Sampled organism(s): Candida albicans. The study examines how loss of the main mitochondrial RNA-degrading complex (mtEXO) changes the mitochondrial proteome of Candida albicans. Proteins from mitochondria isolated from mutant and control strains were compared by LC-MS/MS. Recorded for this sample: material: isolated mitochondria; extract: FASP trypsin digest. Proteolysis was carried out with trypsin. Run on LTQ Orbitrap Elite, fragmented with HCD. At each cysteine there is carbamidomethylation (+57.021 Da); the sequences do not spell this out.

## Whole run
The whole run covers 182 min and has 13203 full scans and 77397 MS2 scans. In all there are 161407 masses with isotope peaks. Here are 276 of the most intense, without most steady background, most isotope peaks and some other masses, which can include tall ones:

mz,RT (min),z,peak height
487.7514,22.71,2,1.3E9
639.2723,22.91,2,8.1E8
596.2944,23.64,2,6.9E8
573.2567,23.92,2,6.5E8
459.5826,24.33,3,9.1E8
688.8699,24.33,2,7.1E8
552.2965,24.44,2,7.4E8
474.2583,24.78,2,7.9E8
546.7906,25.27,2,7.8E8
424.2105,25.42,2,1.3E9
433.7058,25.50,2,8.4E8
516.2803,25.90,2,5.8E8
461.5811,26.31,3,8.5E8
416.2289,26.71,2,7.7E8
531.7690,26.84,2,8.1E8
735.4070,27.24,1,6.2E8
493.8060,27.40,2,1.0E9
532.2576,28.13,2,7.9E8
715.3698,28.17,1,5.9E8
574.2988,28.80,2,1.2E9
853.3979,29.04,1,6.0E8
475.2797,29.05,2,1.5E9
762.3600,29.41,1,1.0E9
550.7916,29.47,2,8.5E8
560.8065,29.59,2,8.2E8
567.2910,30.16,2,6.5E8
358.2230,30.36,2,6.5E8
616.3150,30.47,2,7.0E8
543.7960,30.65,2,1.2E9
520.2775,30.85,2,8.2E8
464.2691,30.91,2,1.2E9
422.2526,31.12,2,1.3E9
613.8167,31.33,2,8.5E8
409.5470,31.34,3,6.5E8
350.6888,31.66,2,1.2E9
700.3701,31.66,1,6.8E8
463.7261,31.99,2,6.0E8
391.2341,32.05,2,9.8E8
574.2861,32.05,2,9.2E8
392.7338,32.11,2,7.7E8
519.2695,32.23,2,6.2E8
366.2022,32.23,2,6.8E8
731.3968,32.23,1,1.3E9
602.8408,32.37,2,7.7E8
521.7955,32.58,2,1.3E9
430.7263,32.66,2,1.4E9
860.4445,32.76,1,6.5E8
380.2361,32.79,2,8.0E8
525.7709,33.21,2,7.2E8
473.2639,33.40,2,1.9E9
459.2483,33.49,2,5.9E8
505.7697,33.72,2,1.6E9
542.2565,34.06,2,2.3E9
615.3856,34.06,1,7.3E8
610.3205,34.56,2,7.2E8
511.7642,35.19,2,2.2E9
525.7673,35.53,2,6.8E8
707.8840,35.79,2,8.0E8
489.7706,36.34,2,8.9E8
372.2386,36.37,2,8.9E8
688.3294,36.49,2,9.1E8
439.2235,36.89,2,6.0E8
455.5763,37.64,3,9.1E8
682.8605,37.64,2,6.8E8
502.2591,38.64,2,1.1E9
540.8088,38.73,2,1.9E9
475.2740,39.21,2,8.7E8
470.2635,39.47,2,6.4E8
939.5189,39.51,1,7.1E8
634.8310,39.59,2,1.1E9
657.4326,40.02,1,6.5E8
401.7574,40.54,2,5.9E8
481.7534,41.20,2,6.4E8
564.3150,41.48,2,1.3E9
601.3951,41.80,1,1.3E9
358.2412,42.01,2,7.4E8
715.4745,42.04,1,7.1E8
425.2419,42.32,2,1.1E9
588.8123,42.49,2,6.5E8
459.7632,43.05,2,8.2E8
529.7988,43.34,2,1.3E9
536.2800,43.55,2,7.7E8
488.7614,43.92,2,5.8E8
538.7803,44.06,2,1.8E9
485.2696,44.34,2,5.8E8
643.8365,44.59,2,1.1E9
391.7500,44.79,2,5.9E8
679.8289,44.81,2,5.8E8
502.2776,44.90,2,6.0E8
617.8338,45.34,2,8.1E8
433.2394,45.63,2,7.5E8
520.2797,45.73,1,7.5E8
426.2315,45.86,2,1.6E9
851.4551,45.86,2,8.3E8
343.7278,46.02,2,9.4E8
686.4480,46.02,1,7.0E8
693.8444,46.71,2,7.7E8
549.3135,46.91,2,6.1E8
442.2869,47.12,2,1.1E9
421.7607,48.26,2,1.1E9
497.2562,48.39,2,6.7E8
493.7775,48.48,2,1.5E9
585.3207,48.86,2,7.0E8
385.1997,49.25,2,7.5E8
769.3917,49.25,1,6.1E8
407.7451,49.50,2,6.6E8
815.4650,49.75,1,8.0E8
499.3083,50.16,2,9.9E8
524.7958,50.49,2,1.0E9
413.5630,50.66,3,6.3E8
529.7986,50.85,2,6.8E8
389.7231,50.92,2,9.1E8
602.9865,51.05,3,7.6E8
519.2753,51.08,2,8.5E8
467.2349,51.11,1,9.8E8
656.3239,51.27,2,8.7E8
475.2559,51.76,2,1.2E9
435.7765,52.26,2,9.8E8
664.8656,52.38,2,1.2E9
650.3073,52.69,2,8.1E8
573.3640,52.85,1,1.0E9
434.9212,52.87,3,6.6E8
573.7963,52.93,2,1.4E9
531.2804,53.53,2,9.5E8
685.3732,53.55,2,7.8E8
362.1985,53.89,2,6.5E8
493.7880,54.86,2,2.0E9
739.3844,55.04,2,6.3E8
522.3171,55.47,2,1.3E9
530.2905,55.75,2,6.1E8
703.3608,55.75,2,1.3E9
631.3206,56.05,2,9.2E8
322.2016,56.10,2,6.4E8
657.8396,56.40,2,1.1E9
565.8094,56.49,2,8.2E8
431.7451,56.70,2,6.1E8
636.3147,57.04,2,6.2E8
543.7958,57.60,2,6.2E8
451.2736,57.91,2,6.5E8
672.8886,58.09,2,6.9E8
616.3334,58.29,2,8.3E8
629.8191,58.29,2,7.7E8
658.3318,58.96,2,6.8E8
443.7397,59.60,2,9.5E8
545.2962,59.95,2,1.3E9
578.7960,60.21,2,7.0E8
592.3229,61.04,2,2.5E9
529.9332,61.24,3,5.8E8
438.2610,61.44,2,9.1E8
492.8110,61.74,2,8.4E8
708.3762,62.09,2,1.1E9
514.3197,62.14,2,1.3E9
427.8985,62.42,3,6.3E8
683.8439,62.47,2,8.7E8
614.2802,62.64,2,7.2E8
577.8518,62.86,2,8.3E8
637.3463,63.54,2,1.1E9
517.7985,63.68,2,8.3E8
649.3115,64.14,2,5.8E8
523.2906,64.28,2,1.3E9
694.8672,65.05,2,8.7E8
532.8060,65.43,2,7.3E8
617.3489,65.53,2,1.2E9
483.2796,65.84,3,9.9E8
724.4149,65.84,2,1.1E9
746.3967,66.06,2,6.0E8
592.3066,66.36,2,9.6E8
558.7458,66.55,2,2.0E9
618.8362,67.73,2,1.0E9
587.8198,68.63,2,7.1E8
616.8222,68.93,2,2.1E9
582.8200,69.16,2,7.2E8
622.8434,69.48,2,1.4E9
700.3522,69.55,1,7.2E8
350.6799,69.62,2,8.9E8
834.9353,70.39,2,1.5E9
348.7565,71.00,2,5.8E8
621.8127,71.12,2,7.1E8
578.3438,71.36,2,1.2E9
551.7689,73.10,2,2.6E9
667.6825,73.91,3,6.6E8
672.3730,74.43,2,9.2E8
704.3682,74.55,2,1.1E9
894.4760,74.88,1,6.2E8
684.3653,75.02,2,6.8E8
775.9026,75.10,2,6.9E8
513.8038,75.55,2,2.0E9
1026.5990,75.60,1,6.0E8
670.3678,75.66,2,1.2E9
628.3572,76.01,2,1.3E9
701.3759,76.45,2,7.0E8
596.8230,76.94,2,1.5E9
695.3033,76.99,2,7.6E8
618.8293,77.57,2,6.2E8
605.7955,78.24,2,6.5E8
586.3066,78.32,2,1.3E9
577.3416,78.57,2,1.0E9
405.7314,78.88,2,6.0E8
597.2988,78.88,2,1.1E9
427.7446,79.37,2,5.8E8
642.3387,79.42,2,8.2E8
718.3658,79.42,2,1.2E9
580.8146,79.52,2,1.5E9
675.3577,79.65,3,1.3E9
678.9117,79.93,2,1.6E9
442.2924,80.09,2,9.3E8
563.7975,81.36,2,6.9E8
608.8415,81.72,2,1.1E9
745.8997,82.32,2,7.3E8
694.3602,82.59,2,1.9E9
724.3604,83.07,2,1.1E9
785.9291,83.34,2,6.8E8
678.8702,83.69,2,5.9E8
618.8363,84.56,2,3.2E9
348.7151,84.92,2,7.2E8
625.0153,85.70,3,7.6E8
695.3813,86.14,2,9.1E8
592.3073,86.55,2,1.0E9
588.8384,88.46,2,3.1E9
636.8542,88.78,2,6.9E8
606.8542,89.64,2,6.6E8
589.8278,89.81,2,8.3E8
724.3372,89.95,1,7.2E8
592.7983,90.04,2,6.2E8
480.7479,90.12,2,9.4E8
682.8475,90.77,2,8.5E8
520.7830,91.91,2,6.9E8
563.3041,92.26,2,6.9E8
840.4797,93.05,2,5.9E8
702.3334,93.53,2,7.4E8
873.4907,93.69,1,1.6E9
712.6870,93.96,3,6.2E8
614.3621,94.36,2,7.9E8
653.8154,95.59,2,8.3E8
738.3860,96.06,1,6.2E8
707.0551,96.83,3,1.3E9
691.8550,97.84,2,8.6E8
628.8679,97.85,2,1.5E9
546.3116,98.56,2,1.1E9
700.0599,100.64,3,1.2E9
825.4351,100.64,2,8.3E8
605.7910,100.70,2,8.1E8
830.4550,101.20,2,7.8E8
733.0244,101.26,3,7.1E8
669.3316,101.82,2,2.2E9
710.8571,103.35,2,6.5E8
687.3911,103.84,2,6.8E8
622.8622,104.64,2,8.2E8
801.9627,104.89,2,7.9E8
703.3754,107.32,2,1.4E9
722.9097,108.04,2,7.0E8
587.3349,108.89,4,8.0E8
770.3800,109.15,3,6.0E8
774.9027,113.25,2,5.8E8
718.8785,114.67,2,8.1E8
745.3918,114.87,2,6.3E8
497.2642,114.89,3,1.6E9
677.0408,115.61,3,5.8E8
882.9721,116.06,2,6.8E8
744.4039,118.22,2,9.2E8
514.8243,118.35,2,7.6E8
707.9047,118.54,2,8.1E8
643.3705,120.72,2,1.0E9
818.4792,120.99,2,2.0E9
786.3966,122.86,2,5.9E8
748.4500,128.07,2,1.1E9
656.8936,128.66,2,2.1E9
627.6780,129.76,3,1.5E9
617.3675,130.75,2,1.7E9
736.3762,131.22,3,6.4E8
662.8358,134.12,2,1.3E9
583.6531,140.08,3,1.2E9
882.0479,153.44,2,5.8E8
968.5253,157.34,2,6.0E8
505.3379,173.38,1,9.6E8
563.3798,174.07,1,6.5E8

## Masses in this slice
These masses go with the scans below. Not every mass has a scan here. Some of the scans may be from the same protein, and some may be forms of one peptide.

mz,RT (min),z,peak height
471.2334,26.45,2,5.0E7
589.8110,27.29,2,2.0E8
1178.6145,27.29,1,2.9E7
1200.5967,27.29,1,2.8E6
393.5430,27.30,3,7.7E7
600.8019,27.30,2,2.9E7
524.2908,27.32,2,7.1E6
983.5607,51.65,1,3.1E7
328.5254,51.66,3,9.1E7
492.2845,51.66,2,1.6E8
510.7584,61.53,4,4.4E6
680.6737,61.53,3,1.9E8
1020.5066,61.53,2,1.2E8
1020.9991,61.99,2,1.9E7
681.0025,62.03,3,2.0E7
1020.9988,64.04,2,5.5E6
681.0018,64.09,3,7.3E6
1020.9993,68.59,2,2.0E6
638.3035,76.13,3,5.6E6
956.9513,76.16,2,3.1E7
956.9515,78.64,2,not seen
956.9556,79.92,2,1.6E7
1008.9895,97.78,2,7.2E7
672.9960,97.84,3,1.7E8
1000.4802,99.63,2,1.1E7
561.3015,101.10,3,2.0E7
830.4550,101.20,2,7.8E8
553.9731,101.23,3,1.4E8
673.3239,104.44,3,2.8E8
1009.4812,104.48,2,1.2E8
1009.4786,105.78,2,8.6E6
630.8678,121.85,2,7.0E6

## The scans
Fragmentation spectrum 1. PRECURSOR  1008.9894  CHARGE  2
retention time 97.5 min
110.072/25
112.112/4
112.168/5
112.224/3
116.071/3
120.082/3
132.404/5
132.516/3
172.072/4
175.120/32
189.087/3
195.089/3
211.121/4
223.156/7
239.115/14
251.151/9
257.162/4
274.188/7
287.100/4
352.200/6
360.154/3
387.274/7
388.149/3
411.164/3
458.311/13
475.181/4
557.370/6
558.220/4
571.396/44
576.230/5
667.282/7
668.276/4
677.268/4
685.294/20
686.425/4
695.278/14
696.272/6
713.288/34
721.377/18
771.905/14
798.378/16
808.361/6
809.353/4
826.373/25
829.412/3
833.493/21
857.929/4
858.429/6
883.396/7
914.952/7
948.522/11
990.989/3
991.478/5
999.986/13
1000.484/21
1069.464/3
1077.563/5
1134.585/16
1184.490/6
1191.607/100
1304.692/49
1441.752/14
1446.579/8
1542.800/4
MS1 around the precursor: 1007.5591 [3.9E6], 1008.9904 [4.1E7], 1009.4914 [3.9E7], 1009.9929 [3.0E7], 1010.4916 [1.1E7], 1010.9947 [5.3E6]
Rank 1: STNGDTHLGGEDFDIALVR - 99%
From: Heat shock protein SSC1, mitochondrial (SSC1, P83784)
Fragment matches: 110.072: imm H | 120.082: imm F | 172.072: NG internal | 175.120: y1 | 189.087: b2 | 211.121: TH-CO internal | 223.156: HL-CO internal | 239.115: TH internal | 251.151: HL internal | 257.162: y2-NH3 | 274.188: y2 | 287.100: NGD internal | 352.200: THL internal | 360.154: b4 | 387.274: y3 | 388.149: TNGD internal | 411.164: GDTH internal | 458.311: y4 | 475.181: b5 | 558.220: b6-H2O | 571.396: y5 | 576.230: b6 | 685.294: a7 | 686.425: y6 | 695.278: b7-H2O | 713.288: b7 | 721.377: y13++ | 771.905: y14++ | 798.378: a8 | 808.361: b8-H2O | 809.353: b8-NH3 | 826.373: b8 | 829.412: y15++ | 833.493: y7 | 857.929: y16++ | 858.429: y16++ isotope | 883.396: b9 | 914.952: y17++ | 948.522: y8 | 999.986: precursor-H2O++ | 1000.484: precursor-NH3++ | 1069.464: b11 | 1077.563: y9 | 1134.585: y10 | 1184.490: b12 | 1191.607: y11 | 1304.692: y12 | 1441.752: y13 | 1446.579: b14 | 1542.800: y14

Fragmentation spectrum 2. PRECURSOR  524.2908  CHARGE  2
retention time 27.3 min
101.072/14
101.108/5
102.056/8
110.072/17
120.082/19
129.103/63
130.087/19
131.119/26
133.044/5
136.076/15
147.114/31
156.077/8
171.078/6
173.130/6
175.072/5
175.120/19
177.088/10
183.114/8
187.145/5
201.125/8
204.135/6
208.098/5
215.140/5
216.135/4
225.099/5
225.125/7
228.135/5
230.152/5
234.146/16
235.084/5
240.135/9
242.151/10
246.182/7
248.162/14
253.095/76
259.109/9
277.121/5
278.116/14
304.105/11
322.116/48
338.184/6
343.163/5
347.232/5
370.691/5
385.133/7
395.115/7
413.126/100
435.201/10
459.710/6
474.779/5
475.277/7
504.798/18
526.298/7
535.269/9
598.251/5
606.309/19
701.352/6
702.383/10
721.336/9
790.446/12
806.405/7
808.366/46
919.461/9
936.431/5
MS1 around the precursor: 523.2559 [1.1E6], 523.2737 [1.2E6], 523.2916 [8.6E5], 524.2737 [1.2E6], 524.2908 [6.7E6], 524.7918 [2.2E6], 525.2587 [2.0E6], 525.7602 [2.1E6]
Rank 1: KETAEAALSK - 90%
From: Heat shock protein SSC1, mitochondrial (SSC1, P83784)
Fragment matches: 101.108: a1 | 102.056: imm E | 129.103: y1-H2O | 130.087: y1-NH3 | 147.114: y1 | 216.135: y2-H2O | 230.152: a2 | 234.146: y2 | 240.135: b2-H2O | 347.232: y3 | 701.352: b7

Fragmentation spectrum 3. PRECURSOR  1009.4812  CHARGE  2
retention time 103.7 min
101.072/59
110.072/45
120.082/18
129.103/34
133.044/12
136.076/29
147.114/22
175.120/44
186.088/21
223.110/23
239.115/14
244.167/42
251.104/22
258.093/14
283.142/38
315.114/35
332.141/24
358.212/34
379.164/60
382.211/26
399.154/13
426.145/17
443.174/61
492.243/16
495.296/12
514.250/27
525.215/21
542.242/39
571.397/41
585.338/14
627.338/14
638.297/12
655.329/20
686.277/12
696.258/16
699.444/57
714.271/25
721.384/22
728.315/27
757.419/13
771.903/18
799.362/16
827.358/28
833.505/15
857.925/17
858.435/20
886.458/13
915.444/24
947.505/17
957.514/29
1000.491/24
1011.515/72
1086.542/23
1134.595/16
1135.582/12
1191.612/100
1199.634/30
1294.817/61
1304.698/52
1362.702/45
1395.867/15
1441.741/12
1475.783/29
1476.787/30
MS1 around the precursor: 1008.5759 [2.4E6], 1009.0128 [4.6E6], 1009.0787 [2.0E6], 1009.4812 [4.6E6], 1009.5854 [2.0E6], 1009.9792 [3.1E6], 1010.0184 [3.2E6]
Relative to scan 1, the neutral mass is about 0.98 Da heavier. The peaks in common include that scan's y7, y10, y11, y12, y13, y13++, y14++ and y16++. Shifted by that mass, divided by the ion's charge: scan 1's b7 to 714.271, b8 to 827.358, y17++ to 915.444.
Rank 1: STN[Deamidated]GDTHLGGEDFDIALVR - 95%
From: Heat shock protein SSC1, mitochondrial (SSC1, P83784)
Fragment matches: 110.072: imm H | 120.082: imm F | 175.120: y1 | 571.397: y5 | 686.277: a7 | 696.258: b7-H2O | 714.271: b7 | 721.384: y13++ | 771.903: y14++ | 799.362: a8 | 827.358: b8 | 833.505: y7 | 857.925: y16++ | 915.444: y17++ | 1000.491: precursor-H2O++ | 1134.595: y10 | 1191.612: y11 | 1304.698: y12 | 1441.741: y13

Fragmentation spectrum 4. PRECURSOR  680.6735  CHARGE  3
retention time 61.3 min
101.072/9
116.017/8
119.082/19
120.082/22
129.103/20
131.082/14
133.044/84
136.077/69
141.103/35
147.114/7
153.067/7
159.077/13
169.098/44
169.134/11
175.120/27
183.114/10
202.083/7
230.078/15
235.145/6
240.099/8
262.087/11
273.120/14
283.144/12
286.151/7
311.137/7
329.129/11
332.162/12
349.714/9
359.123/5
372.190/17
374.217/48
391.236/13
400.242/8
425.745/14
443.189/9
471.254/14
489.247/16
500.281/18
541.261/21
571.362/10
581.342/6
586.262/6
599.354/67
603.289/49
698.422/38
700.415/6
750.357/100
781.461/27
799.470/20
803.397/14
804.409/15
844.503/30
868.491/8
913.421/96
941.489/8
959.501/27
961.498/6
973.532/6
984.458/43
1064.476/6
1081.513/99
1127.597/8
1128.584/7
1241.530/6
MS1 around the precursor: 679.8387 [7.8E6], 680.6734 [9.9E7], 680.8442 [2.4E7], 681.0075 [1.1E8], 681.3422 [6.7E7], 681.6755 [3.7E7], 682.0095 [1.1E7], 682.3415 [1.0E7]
Rank 1: KVNSAVVTCPAYFNDAQR - 99%
From: Heat shock protein SSC1, mitochondrial (SSC1, P83784)
Fragment matches: 101.072: imm Q | 120.082: imm F | 131.082: SA-CO internal | 133.044: imm C(cam) | 136.077: imm Y | 141.103: PA-CO internal | 159.077: SA internal | 169.098: PA internal | 175.120: y1 | 202.083: NS internal | 230.078: ND internal | 262.087: TC internal | 273.120: NSA internal | 286.151: y2-NH3 | 329.129: CPA internal | 332.162: PAY internal | 349.714: b7++ | 372.190: VNSA internal | 374.217: y3 | 391.236: b8-H2O++ | 400.242: b8++ | 471.254: b9-H2O++ | 489.247: y4 | 500.281: b5 | 541.261: y9++ | 571.362: a6 | 581.342: b6-H2O | 586.262: y5-NH3 | 599.354: b6 | 603.289: y5 | 698.422: b7 | 750.357: y6 | 781.461: b8-H2O | 799.470: b8 | 913.421: y7 | 941.489: b9-H2O | 959.501: b9 | 984.458: y8 | 1064.476: y9-NH3 | 1081.513: y9 | 1127.597: b11 | 1241.530: y10

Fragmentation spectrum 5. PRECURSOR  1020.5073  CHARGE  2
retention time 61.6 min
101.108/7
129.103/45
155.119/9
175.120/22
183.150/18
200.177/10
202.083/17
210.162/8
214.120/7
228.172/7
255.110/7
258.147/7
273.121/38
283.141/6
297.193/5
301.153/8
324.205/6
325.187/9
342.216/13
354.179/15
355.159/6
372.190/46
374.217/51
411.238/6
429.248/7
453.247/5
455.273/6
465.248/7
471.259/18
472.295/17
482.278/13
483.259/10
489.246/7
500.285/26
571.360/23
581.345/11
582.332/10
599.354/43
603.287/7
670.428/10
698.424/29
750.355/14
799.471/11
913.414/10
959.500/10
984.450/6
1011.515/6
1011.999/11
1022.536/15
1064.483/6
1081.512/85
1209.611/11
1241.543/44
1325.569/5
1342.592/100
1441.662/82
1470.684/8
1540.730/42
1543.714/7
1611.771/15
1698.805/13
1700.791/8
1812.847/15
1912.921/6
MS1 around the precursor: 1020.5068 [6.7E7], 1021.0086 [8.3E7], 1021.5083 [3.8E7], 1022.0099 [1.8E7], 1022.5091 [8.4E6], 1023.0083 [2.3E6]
Same neutral mass as scan 4, at another charge and at about the same time. The peaks in common include scan 4's y3, y4, y5, y6, y7, y8, y9 and y10.
Rank 1: KVNSAVVTCPAYFNDAQR - 99%
From: Heat shock protein SSC1, mitochondrial (SSC1, P83784)
Fragment matches: 101.108: a1 | 175.120: y1 | 200.177: a2 | 202.083: NS internal | 210.162: b2-H2O | 214.120: VN internal | 228.172: b2 | 255.110: NSA-H2O internal | 258.147: SAV internal | 273.121: NSA internal | 283.141: VNS-H2O internal | 301.153: VNS internal | 324.205: b3-H2O | 325.187: b3-NH3 | 342.216: b3 | 372.190: VNSA internal | 374.217: y3 | 411.238: b4-H2O | 429.248: b4 | 482.278: b5-H2O | 483.259: b5-NH3 | 489.246: y4 | 500.285: b5 | 571.360: a6 | 581.345: b6-H2O | 582.332: b6-NH3 | 599.354: b6 | 603.287: y5 | 670.428: a7 | 698.424: b7 | 750.355: y6 | 799.471: b8 | 913.414: y7 | 959.500: b9 | 984.450: y8 | 1011.999: precursor-NH3++ | 1064.483: y9-NH3 | 1081.512: y9 | 1241.543: y10 | 1325.569: y11-NH3 | 1342.592: y11 | 1441.662: y12 | 1540.730: y13 | 1611.771: y14 | 1698.805: y15 | 1812.847: y16

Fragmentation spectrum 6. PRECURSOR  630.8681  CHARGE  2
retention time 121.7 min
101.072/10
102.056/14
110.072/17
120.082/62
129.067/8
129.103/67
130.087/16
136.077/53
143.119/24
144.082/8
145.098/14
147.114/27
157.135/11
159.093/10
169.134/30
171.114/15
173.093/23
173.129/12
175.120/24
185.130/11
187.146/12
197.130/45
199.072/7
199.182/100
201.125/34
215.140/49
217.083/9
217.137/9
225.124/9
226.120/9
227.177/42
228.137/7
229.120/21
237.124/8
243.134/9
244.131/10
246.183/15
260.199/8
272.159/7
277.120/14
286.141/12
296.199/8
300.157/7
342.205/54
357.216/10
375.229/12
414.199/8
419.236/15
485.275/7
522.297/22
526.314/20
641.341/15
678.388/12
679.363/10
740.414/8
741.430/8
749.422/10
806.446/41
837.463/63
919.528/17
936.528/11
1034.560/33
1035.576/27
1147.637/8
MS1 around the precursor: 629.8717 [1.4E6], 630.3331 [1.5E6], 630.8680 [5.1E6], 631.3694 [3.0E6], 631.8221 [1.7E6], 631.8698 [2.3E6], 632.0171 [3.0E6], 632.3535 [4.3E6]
Rank 1: ILDIGAGVFEVK - 99%
From: Heat shock protein SSC1, mitochondrial (SSC1, P83784)
Fragment matches: 102.056: imm E | 120.082: imm F | 129.103: y1-H2O | 130.087: y1-NH3 | 147.114: y1 | 199.182: a2 | 227.177: b2 | 228.137: AGV internal | 246.183: y2 | 286.141: DIG internal | 342.205: b3 | 357.216: y3-H2O | 375.229: y3 | 522.297: y4 | 678.388: y6 | 749.422: y7 | 806.446: y8 | 919.528: y9 | 1034.560: y10 | 1147.637: y11

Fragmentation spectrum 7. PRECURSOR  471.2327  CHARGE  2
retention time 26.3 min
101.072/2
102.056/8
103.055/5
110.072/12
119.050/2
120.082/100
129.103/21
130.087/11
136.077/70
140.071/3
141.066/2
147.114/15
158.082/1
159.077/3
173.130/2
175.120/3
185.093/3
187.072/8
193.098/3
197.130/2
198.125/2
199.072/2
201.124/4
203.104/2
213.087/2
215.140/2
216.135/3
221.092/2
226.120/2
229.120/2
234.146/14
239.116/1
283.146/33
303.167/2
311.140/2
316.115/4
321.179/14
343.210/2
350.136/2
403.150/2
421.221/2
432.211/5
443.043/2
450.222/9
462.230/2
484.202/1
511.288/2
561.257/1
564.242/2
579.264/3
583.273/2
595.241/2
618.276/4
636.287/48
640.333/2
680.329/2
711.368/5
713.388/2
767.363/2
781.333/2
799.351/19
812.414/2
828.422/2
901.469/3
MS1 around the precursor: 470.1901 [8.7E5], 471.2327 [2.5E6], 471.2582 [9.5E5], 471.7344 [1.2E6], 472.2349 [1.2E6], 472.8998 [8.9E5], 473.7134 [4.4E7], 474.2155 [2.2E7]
Rank 1: ETAEAALSK, carrying a sodium ion in place of a proton (+21.982 Da) at an undetermined site - 40%; something unlisted - 60%
From: Heat shock protein SSC1, mitochondrial (SSC1, P83784), if the peptide is right
Fragment matches: 102.056: a1 | 129.103: y1-H2O | 130.087: y1-NH3 | 147.114: y1 | 201.124: y4-NH3++ | 203.104: a2 | 213.087: b2-H2O | 216.135: y2-H2O | 234.146: y2 | 462.230: precursor-H2O++ | 595.241: b6 | 640.333: y6 | 711.368: y7 | 812.414: y8

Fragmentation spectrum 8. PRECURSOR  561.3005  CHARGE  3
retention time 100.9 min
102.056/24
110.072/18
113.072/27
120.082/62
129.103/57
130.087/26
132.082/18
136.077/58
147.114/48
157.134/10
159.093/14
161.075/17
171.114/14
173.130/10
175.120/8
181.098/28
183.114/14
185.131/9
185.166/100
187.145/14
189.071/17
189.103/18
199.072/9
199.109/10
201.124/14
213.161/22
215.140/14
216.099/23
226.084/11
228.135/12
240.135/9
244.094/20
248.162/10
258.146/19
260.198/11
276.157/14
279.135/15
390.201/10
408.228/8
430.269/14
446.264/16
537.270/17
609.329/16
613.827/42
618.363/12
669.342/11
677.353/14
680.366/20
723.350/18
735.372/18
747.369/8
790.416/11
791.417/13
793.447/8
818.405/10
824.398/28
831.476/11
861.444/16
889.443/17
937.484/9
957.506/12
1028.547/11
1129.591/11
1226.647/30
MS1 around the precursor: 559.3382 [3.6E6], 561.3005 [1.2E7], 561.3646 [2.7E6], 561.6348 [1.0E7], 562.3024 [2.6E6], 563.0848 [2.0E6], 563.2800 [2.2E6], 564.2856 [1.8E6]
Rank 1: unidentified

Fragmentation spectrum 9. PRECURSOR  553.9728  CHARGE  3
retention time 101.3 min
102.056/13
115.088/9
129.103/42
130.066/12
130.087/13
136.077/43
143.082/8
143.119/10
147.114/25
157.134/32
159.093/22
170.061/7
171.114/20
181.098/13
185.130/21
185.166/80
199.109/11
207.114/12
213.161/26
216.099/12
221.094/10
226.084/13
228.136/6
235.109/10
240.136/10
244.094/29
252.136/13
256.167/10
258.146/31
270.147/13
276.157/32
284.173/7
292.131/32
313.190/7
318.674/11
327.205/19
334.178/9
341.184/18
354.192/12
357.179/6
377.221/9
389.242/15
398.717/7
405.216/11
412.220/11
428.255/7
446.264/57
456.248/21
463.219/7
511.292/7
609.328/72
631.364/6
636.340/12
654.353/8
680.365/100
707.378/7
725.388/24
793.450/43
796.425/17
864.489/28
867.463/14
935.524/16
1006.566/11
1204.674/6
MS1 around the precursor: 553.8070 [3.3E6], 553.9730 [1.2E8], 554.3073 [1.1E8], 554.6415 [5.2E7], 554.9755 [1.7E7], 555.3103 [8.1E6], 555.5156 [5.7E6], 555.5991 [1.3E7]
Rank 1: VINEPTAAALAYGLEK - 99%
From: Heat shock protein SSC1, mitochondrial (SSC1, P83784)
Fragment matches: 102.056: imm E | 115.088: AA-CO internal | 129.103: y1-H2O | 130.087: y1-NH3 | 136.077: imm Y | 143.082: AA internal | 143.119: GL-CO internal | 147.114: y1 | 157.134: AL-CO internal | 171.114: GL internal | 181.098: PT-H2O internal | 185.130: AL internal | 185.166: a2 | 199.109: PT internal | 207.114: AY-CO internal | 213.161: b2 | 216.099: NE-CO internal | 221.094: YG internal | 226.084: NE-H2O internal | 228.136: IN internal | 235.109: AY internal | 244.094: NE internal | 252.136: PTA-H2O internal | 256.167: AAL internal | 258.146: y2-H2O | 270.147: PTA internal | 276.157: y2 | 292.131: AYG internal | 327.205: b3 | 334.178: YGL internal | 341.184: PTAA internal | 357.179: INE internal | 389.242: y3 | 405.216: LAYG internal | 412.220: PTAAA internal | 428.255: y4-H2O | 446.264: y4 | 456.248: b4 | 463.219: YGLE internal | 609.328: y5 | 636.340: b6-H2O | 654.353: b6 | 680.365: y6 | 707.378: b7-H2O | 725.388: b7 | 793.450: y7 | 796.425: b8 | 864.489: y8 | 867.463: b9 | 935.524: y9 | 1006.566: y10 | 1204.674: y12

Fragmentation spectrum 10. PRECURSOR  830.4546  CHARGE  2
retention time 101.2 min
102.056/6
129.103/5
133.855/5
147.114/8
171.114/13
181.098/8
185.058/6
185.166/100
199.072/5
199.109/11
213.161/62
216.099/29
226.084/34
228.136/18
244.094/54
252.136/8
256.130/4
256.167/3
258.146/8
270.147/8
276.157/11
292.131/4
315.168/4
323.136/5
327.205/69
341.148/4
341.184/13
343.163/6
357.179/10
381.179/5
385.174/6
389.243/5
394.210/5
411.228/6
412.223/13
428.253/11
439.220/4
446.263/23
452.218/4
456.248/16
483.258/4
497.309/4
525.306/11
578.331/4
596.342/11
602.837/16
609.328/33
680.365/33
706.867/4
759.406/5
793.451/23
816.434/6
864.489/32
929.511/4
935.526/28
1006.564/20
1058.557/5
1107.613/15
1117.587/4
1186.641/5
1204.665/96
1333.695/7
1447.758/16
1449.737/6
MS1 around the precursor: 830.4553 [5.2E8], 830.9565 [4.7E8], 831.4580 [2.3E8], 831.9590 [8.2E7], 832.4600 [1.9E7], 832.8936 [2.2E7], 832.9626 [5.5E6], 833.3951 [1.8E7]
Same neutral mass as scan 9, at another charge and at about the same time. The peaks in common include scan 9's y4, y5, y6, y7, y8, y9, y10 and y12.
Rank 1: VINEPTAAALAYGLEK - 99%
From: Heat shock protein SSC1, mitochondrial (SSC1, P83784)
Fragment matches: 102.056: imm E | 129.103: y1-H2O | 147.114: y1 | 171.114: GL internal | 181.098: PT-H2O internal | 185.166: a2 | 199.109: PT internal | 213.161: b2 | 216.099: NE-CO internal | 226.084: NE-H2O internal | 228.136: IN internal | 244.094: NE internal | 252.136: PTA-H2O internal | 256.167: AAL internal | 258.146: y2-H2O | 270.147: PTA internal | 276.157: y2 | 292.131: AYG internal | 315.168: TAAA internal | 323.136: NEP-H2O internal | 327.205: b3 | 341.148: NEP internal | 341.184: PTAA internal | 357.179: INE internal | 389.243: y3 | 412.223: PTAAA internal | 428.253: y4-H2O | 439.220: b4-NH3 | 446.263: y4 | 456.248: b4 | 525.306: PTAAAL internal | 602.837: y12++ | 609.328: y5 | 680.365: y6 | 793.451: y7 | 864.489: y8 | 935.526: y9 | 1006.564: y10 | 1107.613: y11 | 1204.665: y12 | 1447.758: y14

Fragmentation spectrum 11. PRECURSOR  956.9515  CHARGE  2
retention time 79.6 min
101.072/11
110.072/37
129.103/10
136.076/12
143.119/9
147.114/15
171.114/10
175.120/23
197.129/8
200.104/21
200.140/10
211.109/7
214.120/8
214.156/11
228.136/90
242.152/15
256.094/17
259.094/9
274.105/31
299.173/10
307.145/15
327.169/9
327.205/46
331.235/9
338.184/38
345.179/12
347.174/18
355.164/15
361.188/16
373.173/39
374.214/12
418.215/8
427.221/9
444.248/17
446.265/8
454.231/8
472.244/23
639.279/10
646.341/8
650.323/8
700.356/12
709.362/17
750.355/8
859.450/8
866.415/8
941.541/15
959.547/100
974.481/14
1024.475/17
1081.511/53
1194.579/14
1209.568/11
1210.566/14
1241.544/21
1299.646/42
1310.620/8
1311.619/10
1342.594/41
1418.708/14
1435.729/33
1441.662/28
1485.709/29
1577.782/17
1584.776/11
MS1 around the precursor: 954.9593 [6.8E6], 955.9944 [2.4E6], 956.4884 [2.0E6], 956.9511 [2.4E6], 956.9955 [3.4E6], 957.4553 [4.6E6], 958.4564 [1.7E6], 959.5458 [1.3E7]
Against scan 4, the neutral mass is about 127.11 Da lighter. Shared peaks include that scan's y1, y3, y6, y9 and y10. Moved by the same mass: that scan's b5 to 373.173 (b4 here), b6 to 472.244 (b5 here).
Rank 1: VN[Deamidated]SAVVTCPAYFNDAQR - 85%; something unlisted - 15%
From: Heat shock protein SSC1, mitochondrial (SSC1, P83784)
Fragment matches: 101.072: imm Q | 136.076: imm Y | 175.120: y1 | 256.094: N[Deamidated]SA-H2O internal | 274.105: N[Deamidated]SA internal | 345.179: a4 | 355.164: b4-H2O | 373.173: b4 | 374.214: y3 | 444.248: a5 | 454.231: b5-H2O | 472.244: b5 | 750.355: y6 | 1081.511: y9 | 1241.544: y10 | 1310.620: b12 | 1311.619: b12 isotope | 1342.594: y11 | 1441.662: y12

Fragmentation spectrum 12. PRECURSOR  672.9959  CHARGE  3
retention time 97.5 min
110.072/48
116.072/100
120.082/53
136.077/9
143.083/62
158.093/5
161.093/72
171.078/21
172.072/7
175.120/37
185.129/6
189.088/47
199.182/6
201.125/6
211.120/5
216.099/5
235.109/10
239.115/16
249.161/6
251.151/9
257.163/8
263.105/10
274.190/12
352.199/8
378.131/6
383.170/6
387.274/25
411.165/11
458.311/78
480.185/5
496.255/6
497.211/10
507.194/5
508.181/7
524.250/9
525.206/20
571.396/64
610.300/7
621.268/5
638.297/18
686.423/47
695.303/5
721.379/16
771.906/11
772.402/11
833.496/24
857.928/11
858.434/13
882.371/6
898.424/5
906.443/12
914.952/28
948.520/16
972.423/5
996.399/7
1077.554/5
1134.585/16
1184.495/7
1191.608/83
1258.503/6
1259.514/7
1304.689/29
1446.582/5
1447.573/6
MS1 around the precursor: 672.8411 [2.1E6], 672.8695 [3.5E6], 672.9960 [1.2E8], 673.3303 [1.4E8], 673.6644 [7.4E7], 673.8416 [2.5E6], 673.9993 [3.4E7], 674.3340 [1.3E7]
The same neutral mass as scan 1, in a different charge state and at about the same time. The peaks in common include that scan's y9, y10, y11, y12, y13++, y14++, y16++ and y17++.
Rank 1: STNGDTHLGGEDFDIALVR - 99%
From: Heat shock protein SSC1, mitochondrial (SSC1, P83784)
Fragment matches: 110.072: imm H | 120.082: imm F | 158.093: y1-NH3 | 161.093: a2 | 171.078: b2-H2O | 172.072: NG internal | 175.120: y1 | 185.129: IA internal | 189.088: b2 | 211.120: TH-CO internal | 216.099: TN internal | 235.109: DF-CO internal | 239.115: TH internal | 251.151: HL internal | 257.163: y2-NH3 | 263.105: DF internal | 274.190: y2 | 352.199: THL internal | 378.131: DFD internal | 387.274: y3 | 411.165: GDTH internal | 458.311: y4 | 571.396: y5 | 610.300: y17+++ | 686.423: y6 | 721.379: y13++ | 771.906: y14++ | 772.402: y14++ isotope | 833.496: y7 | 857.928: y16++ | 858.434: y16++ isotope | 906.443: y17-NH3++ | 914.952: y17++ | 948.520: y8 | 1077.554: y9 | 1134.585: y10 | 1184.495: b12 | 1191.608: y11 | 1304.689: y12 | 1446.582: b14 | 1447.573: b14 isotope

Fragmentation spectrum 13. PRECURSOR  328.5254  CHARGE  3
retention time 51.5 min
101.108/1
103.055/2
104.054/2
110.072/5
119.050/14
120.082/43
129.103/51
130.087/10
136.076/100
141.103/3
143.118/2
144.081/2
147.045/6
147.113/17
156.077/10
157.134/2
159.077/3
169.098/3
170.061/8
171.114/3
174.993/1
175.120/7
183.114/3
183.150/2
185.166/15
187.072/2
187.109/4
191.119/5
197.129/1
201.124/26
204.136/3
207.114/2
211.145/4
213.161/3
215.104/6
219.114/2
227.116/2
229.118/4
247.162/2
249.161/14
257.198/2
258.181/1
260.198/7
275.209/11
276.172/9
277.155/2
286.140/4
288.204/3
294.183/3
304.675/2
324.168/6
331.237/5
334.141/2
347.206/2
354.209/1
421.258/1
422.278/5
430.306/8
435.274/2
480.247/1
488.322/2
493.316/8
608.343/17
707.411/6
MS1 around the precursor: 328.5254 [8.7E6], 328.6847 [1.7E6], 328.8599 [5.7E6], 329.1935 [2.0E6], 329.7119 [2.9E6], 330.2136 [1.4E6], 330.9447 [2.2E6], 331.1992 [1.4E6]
Rank 1: YIVDAFKK - 99%
From: Heat shock protein SSC1, mitochondrial (SSC1, P83784)
Fragment matches: 101.108: imm K | 120.082: imm F | 129.103: y1-H2O | 130.087: y1-NH3 | 136.076: imm Y | 147.113: y1 | 159.077: DA-CO internal | 185.166: IV-CO internal | 187.072: DA internal | 187.109: VD-CO internal | 191.119: AF-CO internal | 213.161: IV internal | 215.104: VD internal | 219.114: AF internal | 247.162: y4++ | 249.161: a2 | 257.198: y2-H2O | 258.181: y2-NH3 | 275.209: y2 | 276.172: FK internal | 277.155: b2 | 286.140: VDA internal | 304.675: y5++ | 334.141: DAF internal | 347.206: AFK internal | 354.209: y6++ | 422.278: y3 | 493.316: y4 | 608.343: y5 | 707.411: y6

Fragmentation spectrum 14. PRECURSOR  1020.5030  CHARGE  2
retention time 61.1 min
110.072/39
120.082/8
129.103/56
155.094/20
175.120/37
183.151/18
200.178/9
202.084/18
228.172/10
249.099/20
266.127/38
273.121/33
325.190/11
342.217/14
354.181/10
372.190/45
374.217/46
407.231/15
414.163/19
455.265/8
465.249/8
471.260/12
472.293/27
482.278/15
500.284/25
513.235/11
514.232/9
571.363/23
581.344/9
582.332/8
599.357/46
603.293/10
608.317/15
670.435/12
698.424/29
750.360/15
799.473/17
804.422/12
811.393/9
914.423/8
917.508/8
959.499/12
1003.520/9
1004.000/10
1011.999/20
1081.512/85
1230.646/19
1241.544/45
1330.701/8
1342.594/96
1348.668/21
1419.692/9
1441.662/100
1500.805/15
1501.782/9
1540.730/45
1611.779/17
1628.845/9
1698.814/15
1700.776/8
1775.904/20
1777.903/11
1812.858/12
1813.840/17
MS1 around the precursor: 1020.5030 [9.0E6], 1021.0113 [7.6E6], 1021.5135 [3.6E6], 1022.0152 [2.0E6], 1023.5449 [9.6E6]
The same neutral mass as scan 4, at another charge and at about the same time. Shared peaks include that scan's b8, b9, y1, y3, y5, y6, y9 and y10.
Rank 1: KVNSAVVTCPAYFNDAQR - 99%
From: Heat shock protein SSC1, mitochondrial (SSC1, P83784)
Fragment matches: 120.082: imm F | 175.120: y1 | 200.178: a2 | 202.084: NS internal | 228.172: b2 | 273.121: NSA internal | 325.190: b3-NH3 | 342.217: b3 | 372.190: VNSA internal | 374.217: y3 | 472.293: a5 | 482.278: b5-H2O | 500.284: b5 | 571.363: a6 | 581.344: b6-H2O | 582.332: b6-NH3 | 599.357: b6 | 603.293: y5 | 698.424: b7 | 750.360: y6 | 799.473: b8 | 959.499: b9 | 1011.999: precursor-NH3++ | 1081.512: y9 | 1241.544: y10 | 1342.594: y11 | 1441.662: y12 | 1540.730: y13 | 1611.779: y14 | 1698.814: y15 | 1812.858: y16

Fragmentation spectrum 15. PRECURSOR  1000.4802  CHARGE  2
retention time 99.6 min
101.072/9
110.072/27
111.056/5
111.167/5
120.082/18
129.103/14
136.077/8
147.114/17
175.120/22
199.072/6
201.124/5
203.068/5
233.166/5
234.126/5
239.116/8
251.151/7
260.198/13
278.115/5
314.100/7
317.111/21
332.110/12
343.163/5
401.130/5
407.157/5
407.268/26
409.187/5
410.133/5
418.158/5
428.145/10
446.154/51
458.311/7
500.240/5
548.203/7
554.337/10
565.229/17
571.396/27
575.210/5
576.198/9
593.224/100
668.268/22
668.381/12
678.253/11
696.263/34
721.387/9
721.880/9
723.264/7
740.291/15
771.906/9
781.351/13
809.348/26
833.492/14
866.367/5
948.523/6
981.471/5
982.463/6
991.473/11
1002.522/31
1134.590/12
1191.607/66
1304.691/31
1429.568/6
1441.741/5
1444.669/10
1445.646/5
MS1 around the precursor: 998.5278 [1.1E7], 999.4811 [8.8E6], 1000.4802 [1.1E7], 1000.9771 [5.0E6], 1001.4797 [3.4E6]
Relative to scan 1, this peptide measures about 17.02 Da lighter. Recurring here: that scan's y7, y8, y10, y11, y12, y13, y13++ and y14++. Shifted by that mass: scan 1's b7 to 696.263, b8 to 809.348, b9 to 866.367, b14 to 1429.568.
Rank 1: STN[Ammonia-loss]GDTHLGGEDFDIALVR - 70%; something unlisted - 30%
From: Heat shock protein SSC1, mitochondrial (SSC1, P83784), if the peptide is right
Fragment matches: 110.072: imm H | 120.082: imm F | 175.120: y1 | 458.311: y4 | 571.396: y5 | 668.268: a7 | 678.253: b7-H2O | 696.263: b7 | 721.387: y13++ | 771.906: y14++ | 781.351: a8 | 809.348: b8 | 833.492: y7 | 866.367: b9 | 948.523: y8 | 991.473: precursor-H2O++ | 1134.590: y10 | 1191.607: y11 | 1304.691: y12 | 1429.568: b14 | 1441.741: y13

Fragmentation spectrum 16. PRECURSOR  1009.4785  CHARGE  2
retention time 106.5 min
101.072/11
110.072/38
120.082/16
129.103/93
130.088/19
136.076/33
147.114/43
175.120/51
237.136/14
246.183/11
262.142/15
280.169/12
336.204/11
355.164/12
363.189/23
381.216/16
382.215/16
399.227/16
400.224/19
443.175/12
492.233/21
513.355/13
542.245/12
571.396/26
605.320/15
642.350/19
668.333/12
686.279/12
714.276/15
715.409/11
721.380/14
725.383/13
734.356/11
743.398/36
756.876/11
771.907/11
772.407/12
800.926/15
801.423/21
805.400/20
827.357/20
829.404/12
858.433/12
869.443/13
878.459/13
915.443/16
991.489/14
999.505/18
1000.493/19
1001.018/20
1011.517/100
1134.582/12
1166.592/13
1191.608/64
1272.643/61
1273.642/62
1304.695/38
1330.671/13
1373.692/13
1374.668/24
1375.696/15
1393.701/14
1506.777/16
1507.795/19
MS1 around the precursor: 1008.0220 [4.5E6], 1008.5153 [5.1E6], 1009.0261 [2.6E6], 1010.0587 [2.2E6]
Same precursor as scan 3, but 3 min later. Recurring here: that scan's y1, y5, y10, y11, y12, y13++, y14++ and y17++.
Rank 1: STN[Deamidated]GDTHLGGEDFDIALVR - 90%
From: Heat shock protein SSC1, mitochondrial (SSC1, P83784)
Fragment matches: 110.072: imm H | 120.082: imm F | 175.120: y1 | 571.396: y5 | 686.279: a7 | 714.276: b7 | 721.380: y13++ | 771.907: y14++ | 772.407: y14++ isotope | 827.357: b8 | 915.443: y17++ | 1134.582: y10 | 1191.608: y11 | 1304.695: y12

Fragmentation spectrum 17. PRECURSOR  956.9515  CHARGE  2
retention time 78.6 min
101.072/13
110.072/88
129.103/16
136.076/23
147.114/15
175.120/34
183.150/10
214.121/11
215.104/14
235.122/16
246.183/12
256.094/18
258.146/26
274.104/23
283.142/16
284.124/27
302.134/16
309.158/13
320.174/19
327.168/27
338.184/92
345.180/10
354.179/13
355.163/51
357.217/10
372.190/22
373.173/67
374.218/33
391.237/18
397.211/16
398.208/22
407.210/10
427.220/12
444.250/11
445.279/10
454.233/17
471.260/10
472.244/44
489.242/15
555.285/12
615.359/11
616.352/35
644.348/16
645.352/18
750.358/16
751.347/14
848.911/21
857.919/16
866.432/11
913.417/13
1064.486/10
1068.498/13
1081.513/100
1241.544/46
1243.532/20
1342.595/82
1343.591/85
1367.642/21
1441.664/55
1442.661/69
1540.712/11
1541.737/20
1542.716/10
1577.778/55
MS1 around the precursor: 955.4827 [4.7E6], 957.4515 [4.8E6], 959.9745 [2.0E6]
Same precursor as scan 11. The peaks in common include scan 11's b5, y1, y3, y6, y9, y10, y11 and y12.
Rank 1: VN[Deamidated]SAVVTCPAYFNDAQR - 98%
From: Heat shock protein SSC1, mitochondrial (SSC1, P83784)
Fragment matches: 101.072: imm Q | 136.076: imm Y | 175.120: y1 | 215.104: b2 | 256.094: N[Deamidated]SA-H2O internal | 258.146: SAV internal | 274.104: N[Deamidated]SA internal | 284.124: b3-H2O | 302.134: b3 | 345.180: a4 | 355.163: b4-H2O | 357.217: SAVV internal | 373.173: b4 | 374.218: y3 | 444.250: a5 | 454.233: b5-H2O | 472.244: b5 | 489.242: y4 | 750.358: y6 | 913.417: y7 | 1064.486: y9-NH3 | 1081.513: y9 | 1241.544: y10 | 1342.595: y11 | 1343.591: y11 isotope | 1441.664: y12 | 1442.661: y12 isotope | 1540.712: y13

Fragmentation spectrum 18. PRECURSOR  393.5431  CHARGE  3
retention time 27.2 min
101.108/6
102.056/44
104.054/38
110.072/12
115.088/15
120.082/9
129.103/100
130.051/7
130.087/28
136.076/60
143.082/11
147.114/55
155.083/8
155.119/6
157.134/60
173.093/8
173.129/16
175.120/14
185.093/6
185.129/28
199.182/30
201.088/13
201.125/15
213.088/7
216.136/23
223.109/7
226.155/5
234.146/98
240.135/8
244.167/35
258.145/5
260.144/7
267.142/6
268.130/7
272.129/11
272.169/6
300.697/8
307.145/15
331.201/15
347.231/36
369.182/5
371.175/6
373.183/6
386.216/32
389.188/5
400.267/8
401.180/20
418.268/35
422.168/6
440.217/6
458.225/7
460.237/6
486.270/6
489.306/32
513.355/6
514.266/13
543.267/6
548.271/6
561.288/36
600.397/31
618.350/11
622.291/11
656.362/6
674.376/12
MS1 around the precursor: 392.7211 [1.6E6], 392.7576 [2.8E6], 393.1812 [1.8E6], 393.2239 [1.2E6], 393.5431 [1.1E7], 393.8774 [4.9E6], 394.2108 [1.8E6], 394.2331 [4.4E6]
Compared with scan 2, the neutral mass is about 131.04 Da heavier. The two peak together, so the shorter may have broken off the longer in the ion source. Recurring here: scan 2's y1, y2 and y3.
Rank 1: MKETAEAALSK - 99%
From: Heat shock protein SSC1, mitochondrial (SSC1, P83784)
Fragment matches: 101.108: imm K | 102.056: imm E | 104.054: imm M | 129.103: y1-H2O | 130.087: y1-NH3 | 147.114: y1 | 201.125: y4-NH3++ | 216.136: y2-H2O | 234.146: y2 | 260.144: b2 | 347.231: y3 | 371.175: b3-H2O | 389.188: b3 | 418.268: y4 | 489.306: y5 | 543.267: b5-H2O | 618.350: y6

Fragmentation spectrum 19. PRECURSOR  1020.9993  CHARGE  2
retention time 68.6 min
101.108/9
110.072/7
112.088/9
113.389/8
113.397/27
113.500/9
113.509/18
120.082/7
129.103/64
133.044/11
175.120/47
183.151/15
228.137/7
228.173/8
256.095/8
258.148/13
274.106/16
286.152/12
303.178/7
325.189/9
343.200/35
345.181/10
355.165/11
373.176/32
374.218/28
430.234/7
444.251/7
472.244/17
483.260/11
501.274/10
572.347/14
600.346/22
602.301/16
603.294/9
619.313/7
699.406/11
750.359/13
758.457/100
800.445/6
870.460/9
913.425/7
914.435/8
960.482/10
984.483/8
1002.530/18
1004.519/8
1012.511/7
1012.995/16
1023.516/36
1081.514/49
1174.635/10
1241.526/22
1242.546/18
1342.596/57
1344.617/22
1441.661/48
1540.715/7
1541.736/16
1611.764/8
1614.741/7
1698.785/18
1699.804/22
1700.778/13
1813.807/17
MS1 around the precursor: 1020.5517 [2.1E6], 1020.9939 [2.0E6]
Relative to scan 5, the neutral mass is about 0.98 Da heavier. Shared peaks include that scan's y7, y9, y10, y11, y12, y13, y14 and y15. Moved by the same mass: that scan's b3 to 343.200, b4 to 430.234, b5 to 501.274, b6 to 600.346, b7 to 699.406.
Rank 1: KVN[Deamidated]SAVVTCPAYFNDAQR - 99%
From: Heat shock protein SSC1, mitochondrial (SSC1, P83784)
Fragment matches: 101.108: a1 | 112.088: imm R-NH3 | 120.082: imm F | 133.044: imm C(cam) | 175.120: y1 | 228.173: b2 | 256.095: N[Deamidated]SA-H2O internal | 258.148: SAV internal | 274.106: N[Deamidated]SA internal | 286.152: y2-NH3 | 303.178: y2 | 325.189: b3-H2O | 343.200: b3 | 373.176: VN[Deamidated]SA internal | 374.218: y3 | 430.234: b4 | 483.260: b5-H2O | 501.274: b5 | 572.347: a6 | 600.346: b6 | 603.294: y5 | 699.406: b7 | 750.359: y6 | 800.445: b8 | 913.425: y7 | 914.435: y7 isotope | 960.482: b9 | 1081.514: y9 | 1241.526: y10 | 1342.596: y11 | 1441.661: y12 | 1540.715: y13 | 1611.764: y14 | 1698.785: y15 | 1813.807: y16

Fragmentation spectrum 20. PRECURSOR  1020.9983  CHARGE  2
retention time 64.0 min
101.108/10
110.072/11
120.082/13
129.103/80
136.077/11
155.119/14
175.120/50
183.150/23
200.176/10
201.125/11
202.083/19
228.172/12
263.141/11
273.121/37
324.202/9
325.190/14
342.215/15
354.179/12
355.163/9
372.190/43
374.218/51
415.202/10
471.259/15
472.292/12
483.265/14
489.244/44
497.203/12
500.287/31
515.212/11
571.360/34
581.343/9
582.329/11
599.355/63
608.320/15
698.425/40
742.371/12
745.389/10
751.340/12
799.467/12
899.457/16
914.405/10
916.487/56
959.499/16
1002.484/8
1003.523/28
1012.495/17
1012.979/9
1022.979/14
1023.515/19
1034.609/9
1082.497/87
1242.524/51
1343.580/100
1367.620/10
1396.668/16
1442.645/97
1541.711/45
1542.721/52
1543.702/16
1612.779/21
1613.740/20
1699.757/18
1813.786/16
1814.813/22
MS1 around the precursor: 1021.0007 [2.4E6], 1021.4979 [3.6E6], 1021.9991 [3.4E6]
Same precursor as scan 19, but 5 min earlier. A modification may sit on another residue here, which would move the fragments between the two sites. Recurring here: scan 19's b2, y1 and y3.
Rank 1: KVNSAVVTCPAYFN[Deamidated]DAQR - 99%
From: Heat shock protein SSC1, mitochondrial (SSC1, P83784)
Fragment matches: 101.108: a1 | 120.082: imm F | 136.077: imm Y | 175.120: y1 | 200.176: a2 | 201.125: VT internal | 202.083: NS internal | 228.172: b2 | 273.121: NSA internal | 324.202: b3-H2O | 325.190: b3-NH3 | 342.215: b3 | 372.190: VNSA internal | 374.218: y3 | 472.292: a5 | 483.265: b5-NH3 | 489.244: y4 | 497.203: AYFN[Deamidated] internal | 500.287: b5 | 571.360: a6 | 581.343: b6-H2O | 582.329: b6-NH3 | 599.355: b6 | 698.425: b7 | 751.340: y6 | 799.467: b8 | 914.405: y7 | 959.499: b9 | 1012.495: precursor-NH3++ | 1082.497: y9 | 1242.524: y10 | 1343.580: y11 | 1442.645: y12 | 1541.711: y13 | 1542.721: y13 isotope

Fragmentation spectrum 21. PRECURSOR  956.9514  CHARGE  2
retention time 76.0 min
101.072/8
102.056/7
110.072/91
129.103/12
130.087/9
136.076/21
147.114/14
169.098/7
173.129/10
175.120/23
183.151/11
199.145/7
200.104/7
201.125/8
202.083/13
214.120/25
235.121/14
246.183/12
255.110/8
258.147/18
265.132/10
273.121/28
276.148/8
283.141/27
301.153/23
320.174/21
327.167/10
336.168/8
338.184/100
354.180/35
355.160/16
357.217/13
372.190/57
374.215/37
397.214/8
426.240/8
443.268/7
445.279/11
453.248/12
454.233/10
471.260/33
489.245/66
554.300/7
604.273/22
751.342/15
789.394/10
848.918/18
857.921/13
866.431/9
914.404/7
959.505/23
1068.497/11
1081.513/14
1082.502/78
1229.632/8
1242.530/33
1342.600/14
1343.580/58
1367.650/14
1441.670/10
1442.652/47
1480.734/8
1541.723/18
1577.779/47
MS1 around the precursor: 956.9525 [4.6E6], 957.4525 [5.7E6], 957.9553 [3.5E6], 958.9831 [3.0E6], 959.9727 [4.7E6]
The same precursor as scan 17, but 3 min earlier. A modification may sit on another residue here, which would move the fragments between the two sites. Recurring here: that scan's y1, y3 and y4.
Rank 1: VNSAVVTCPAYFN[Deamidated]DAQR - 99%
From: Heat shock protein SSC1, mitochondrial (SSC1, P83784)
Fragment matches: 101.072: imm Q | 136.076: imm Y | 169.098: PA internal | 173.129: VT-CO internal | 175.120: y1 | 199.145: VV internal | 200.104: AQ internal | 201.125: VT internal | 202.083: NS internal | 214.120: b2 | 255.110: NSA-H2O internal | 258.147: SAV internal | 273.121: NSA internal | 283.141: b3-H2O | 301.153: b3 | 354.180: b4-H2O | 355.160: b4-NH3 | 357.217: SAVV internal | 372.190: b4 | 374.215: y3 | 443.268: a5 | 453.248: b5-H2O | 454.233: b5-NH3 | 471.260: b5 | 489.245: y4 | 604.273: y5 | 751.342: y6 | 914.404: y7 | 1082.502: y9 | 1242.530: y10 | 1343.580: y11 | 1442.652: y12 | 1541.723: y13

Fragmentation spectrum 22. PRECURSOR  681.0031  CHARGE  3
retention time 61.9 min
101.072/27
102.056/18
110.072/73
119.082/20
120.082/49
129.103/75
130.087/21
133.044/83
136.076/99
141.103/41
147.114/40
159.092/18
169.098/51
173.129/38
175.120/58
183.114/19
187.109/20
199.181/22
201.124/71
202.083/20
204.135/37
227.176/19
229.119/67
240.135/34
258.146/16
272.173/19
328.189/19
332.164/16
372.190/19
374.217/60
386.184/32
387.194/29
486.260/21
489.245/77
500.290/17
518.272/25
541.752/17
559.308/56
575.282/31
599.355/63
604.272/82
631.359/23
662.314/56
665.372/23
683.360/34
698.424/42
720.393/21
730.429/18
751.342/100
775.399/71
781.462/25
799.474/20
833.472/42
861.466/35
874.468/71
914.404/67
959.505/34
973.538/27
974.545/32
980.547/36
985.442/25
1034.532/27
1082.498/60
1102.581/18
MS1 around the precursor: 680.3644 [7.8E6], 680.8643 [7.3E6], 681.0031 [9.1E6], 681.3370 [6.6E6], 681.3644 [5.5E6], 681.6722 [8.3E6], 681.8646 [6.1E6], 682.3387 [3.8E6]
The same neutral mass as scan 20, in a different charge state, but 2 min earlier. The peaks in common include scan 20's b8, b9, y1, y3, y4, y6, y7 and y9.
Rank 1: KVNSAVVTCPAYFN[Deamidated]DAQR - 99%
From: Heat shock protein SSC1, mitochondrial (SSC1, P83784)
Fragment matches: 101.072: imm Q | 120.082: imm F | 133.044: imm C(cam) | 136.076: imm Y | 175.120: y1 | 240.135: SAV-H2O internal | 258.146: SAV internal | 332.164: PAY internal | 372.190: VNSA internal | 374.217: y3 | 489.245: y4 | 500.290: b5 | 541.752: y9++ | 599.355: b6 | 604.272: y5 | 698.424: b7 | 751.342: y6 | 781.462: b8-H2O | 799.474: b8 | 914.404: y7 | 959.505: b9 | 985.442: y8 | 1082.498: y9

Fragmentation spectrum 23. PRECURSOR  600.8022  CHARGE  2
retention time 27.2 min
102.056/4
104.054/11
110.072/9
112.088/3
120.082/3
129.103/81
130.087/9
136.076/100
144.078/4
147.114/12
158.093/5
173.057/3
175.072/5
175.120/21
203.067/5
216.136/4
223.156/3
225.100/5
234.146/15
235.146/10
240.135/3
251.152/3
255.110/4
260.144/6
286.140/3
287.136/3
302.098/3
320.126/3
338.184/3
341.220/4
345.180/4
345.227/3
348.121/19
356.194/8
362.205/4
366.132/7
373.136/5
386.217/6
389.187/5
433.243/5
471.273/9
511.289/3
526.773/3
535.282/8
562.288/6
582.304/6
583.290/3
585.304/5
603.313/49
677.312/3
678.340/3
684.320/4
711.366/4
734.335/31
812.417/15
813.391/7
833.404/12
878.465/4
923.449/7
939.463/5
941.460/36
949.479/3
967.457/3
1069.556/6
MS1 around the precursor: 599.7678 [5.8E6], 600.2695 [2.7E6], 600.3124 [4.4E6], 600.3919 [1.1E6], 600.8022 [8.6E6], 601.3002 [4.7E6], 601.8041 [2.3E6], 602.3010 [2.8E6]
Relative to scan 18, this peptide measures about 21.98 Da heavier. Recurring here: scan 18's b2, b3, y1 and y2.
Rank 1: MKETAEAALSK with a sodium ion in place of a proton (+21.982 Da); the site is not settled - 90%
From: Heat shock protein SSC1, mitochondrial (SSC1, P83784)
Fragment matches: 102.056: imm E | 104.054: imm M | 129.103: y1-H2O | 130.087: y1-NH3 | 147.114: y1 | 216.136: y2-H2O | 234.146: y2 | 260.144: b2 | 389.187: b3 | 526.773: y10-NH3++ | 535.282: y10++ | 711.366: y7 | 812.417: y8 | 923.449: y9-H2O | 939.463: a9 | 941.460: y9 | 967.457: b9 | 1069.556: y10

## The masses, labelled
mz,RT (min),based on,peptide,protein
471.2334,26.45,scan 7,"ETAEAALSK, carrying a sodium ion in place of a proton (+21.982 Da) at an undetermined site (only a guess)","SSC1, if the peptide is right"
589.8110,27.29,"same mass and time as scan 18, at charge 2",MKETAEAALSK,SSC1
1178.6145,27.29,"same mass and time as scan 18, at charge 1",MKETAEAALSK,SSC1
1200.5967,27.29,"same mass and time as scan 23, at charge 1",MKETAEAALSK with a sodium ion in place of a proton (+21.982 Da); the site is not settled,SSC1
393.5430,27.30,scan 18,MKETAEAALSK,SSC1
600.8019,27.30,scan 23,MKETAEAALSK + a sodium ion in place of a proton (+21.982 Da) (site open),SSC1
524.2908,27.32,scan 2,KETAEAALSK,SSC1
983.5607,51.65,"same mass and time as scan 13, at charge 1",YIVDAFKK,SSC1
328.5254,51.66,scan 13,YIVDAFKK,SSC1
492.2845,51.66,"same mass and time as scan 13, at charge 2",YIVDAFKK,SSC1
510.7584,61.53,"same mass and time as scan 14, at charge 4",KVNSAVVTCPAYFNDAQR,SSC1
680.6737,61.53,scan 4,KVNSAVVTCPAYFNDAQR,SSC1
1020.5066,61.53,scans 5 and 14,KVNSAVVTCPAYFNDAQR,SSC1
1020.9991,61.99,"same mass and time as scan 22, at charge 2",KVNSAVVTCPAYFN[Deamidated]DAQR,SSC1
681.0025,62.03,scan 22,KVNSAVVTCPAYFN[Deamidated]DAQR,SSC1
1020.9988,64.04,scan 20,KVNSAVVTCPAYFN[Deamidated]DAQR,SSC1
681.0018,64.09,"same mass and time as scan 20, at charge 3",KVNSAVVTCPAYFN[Deamidated]DAQR,SSC1
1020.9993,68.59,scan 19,KVN[Deamidated]SAVVTCPAYFNDAQR,SSC1
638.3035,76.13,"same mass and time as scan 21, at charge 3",VNSAVVTCPAYFN[Deamidated]DAQR,SSC1
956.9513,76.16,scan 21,VNSAVVTCPAYFN[Deamidated]DAQR,SSC1
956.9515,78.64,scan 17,VN[Deamidated]SAVVTCPAYFNDAQR,SSC1
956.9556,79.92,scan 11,VN[Deamidated]SAVVTCPAYFNDAQR,SSC1
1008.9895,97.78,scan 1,STNGDTHLGGEDFDIALVR,SSC1
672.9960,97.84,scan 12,STNGDTHLGGEDFDIALVR,SSC1
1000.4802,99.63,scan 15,STN[Ammonia-loss]GDTHLGGEDFDIALVR (uncertain),"SSC1, if the peptide is right"
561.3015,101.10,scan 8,unknown,-
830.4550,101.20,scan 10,VINEPTAAALAYGLEK,SSC1
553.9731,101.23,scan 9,VINEPTAAALAYGLEK,SSC1
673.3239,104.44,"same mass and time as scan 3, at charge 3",STN[Deamidated]GDTHLGGEDFDIALVR,SSC1
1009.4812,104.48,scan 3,STN[Deamidated]GDTHLGGEDFDIALVR,SSC1
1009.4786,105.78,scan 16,STN[Deamidated]GDTHLGGEDFDIALVR,SSC1
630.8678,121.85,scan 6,ILDIGAGVFEVK,SSC1

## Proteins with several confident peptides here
- Scans 1, 2, 3, 4, 5, 6, 9, 10, 11, 12, 13, 14, 16, 17, 18, 19, 20, 21, 22 and 23: 8 peptides of Heat shock protein SSC1, mitochondrial (SSC1, P83784). These scans cover residues 152-180, 197-212 and 232-270 of its 648 residues. Scans 7 and 15 may belong here too.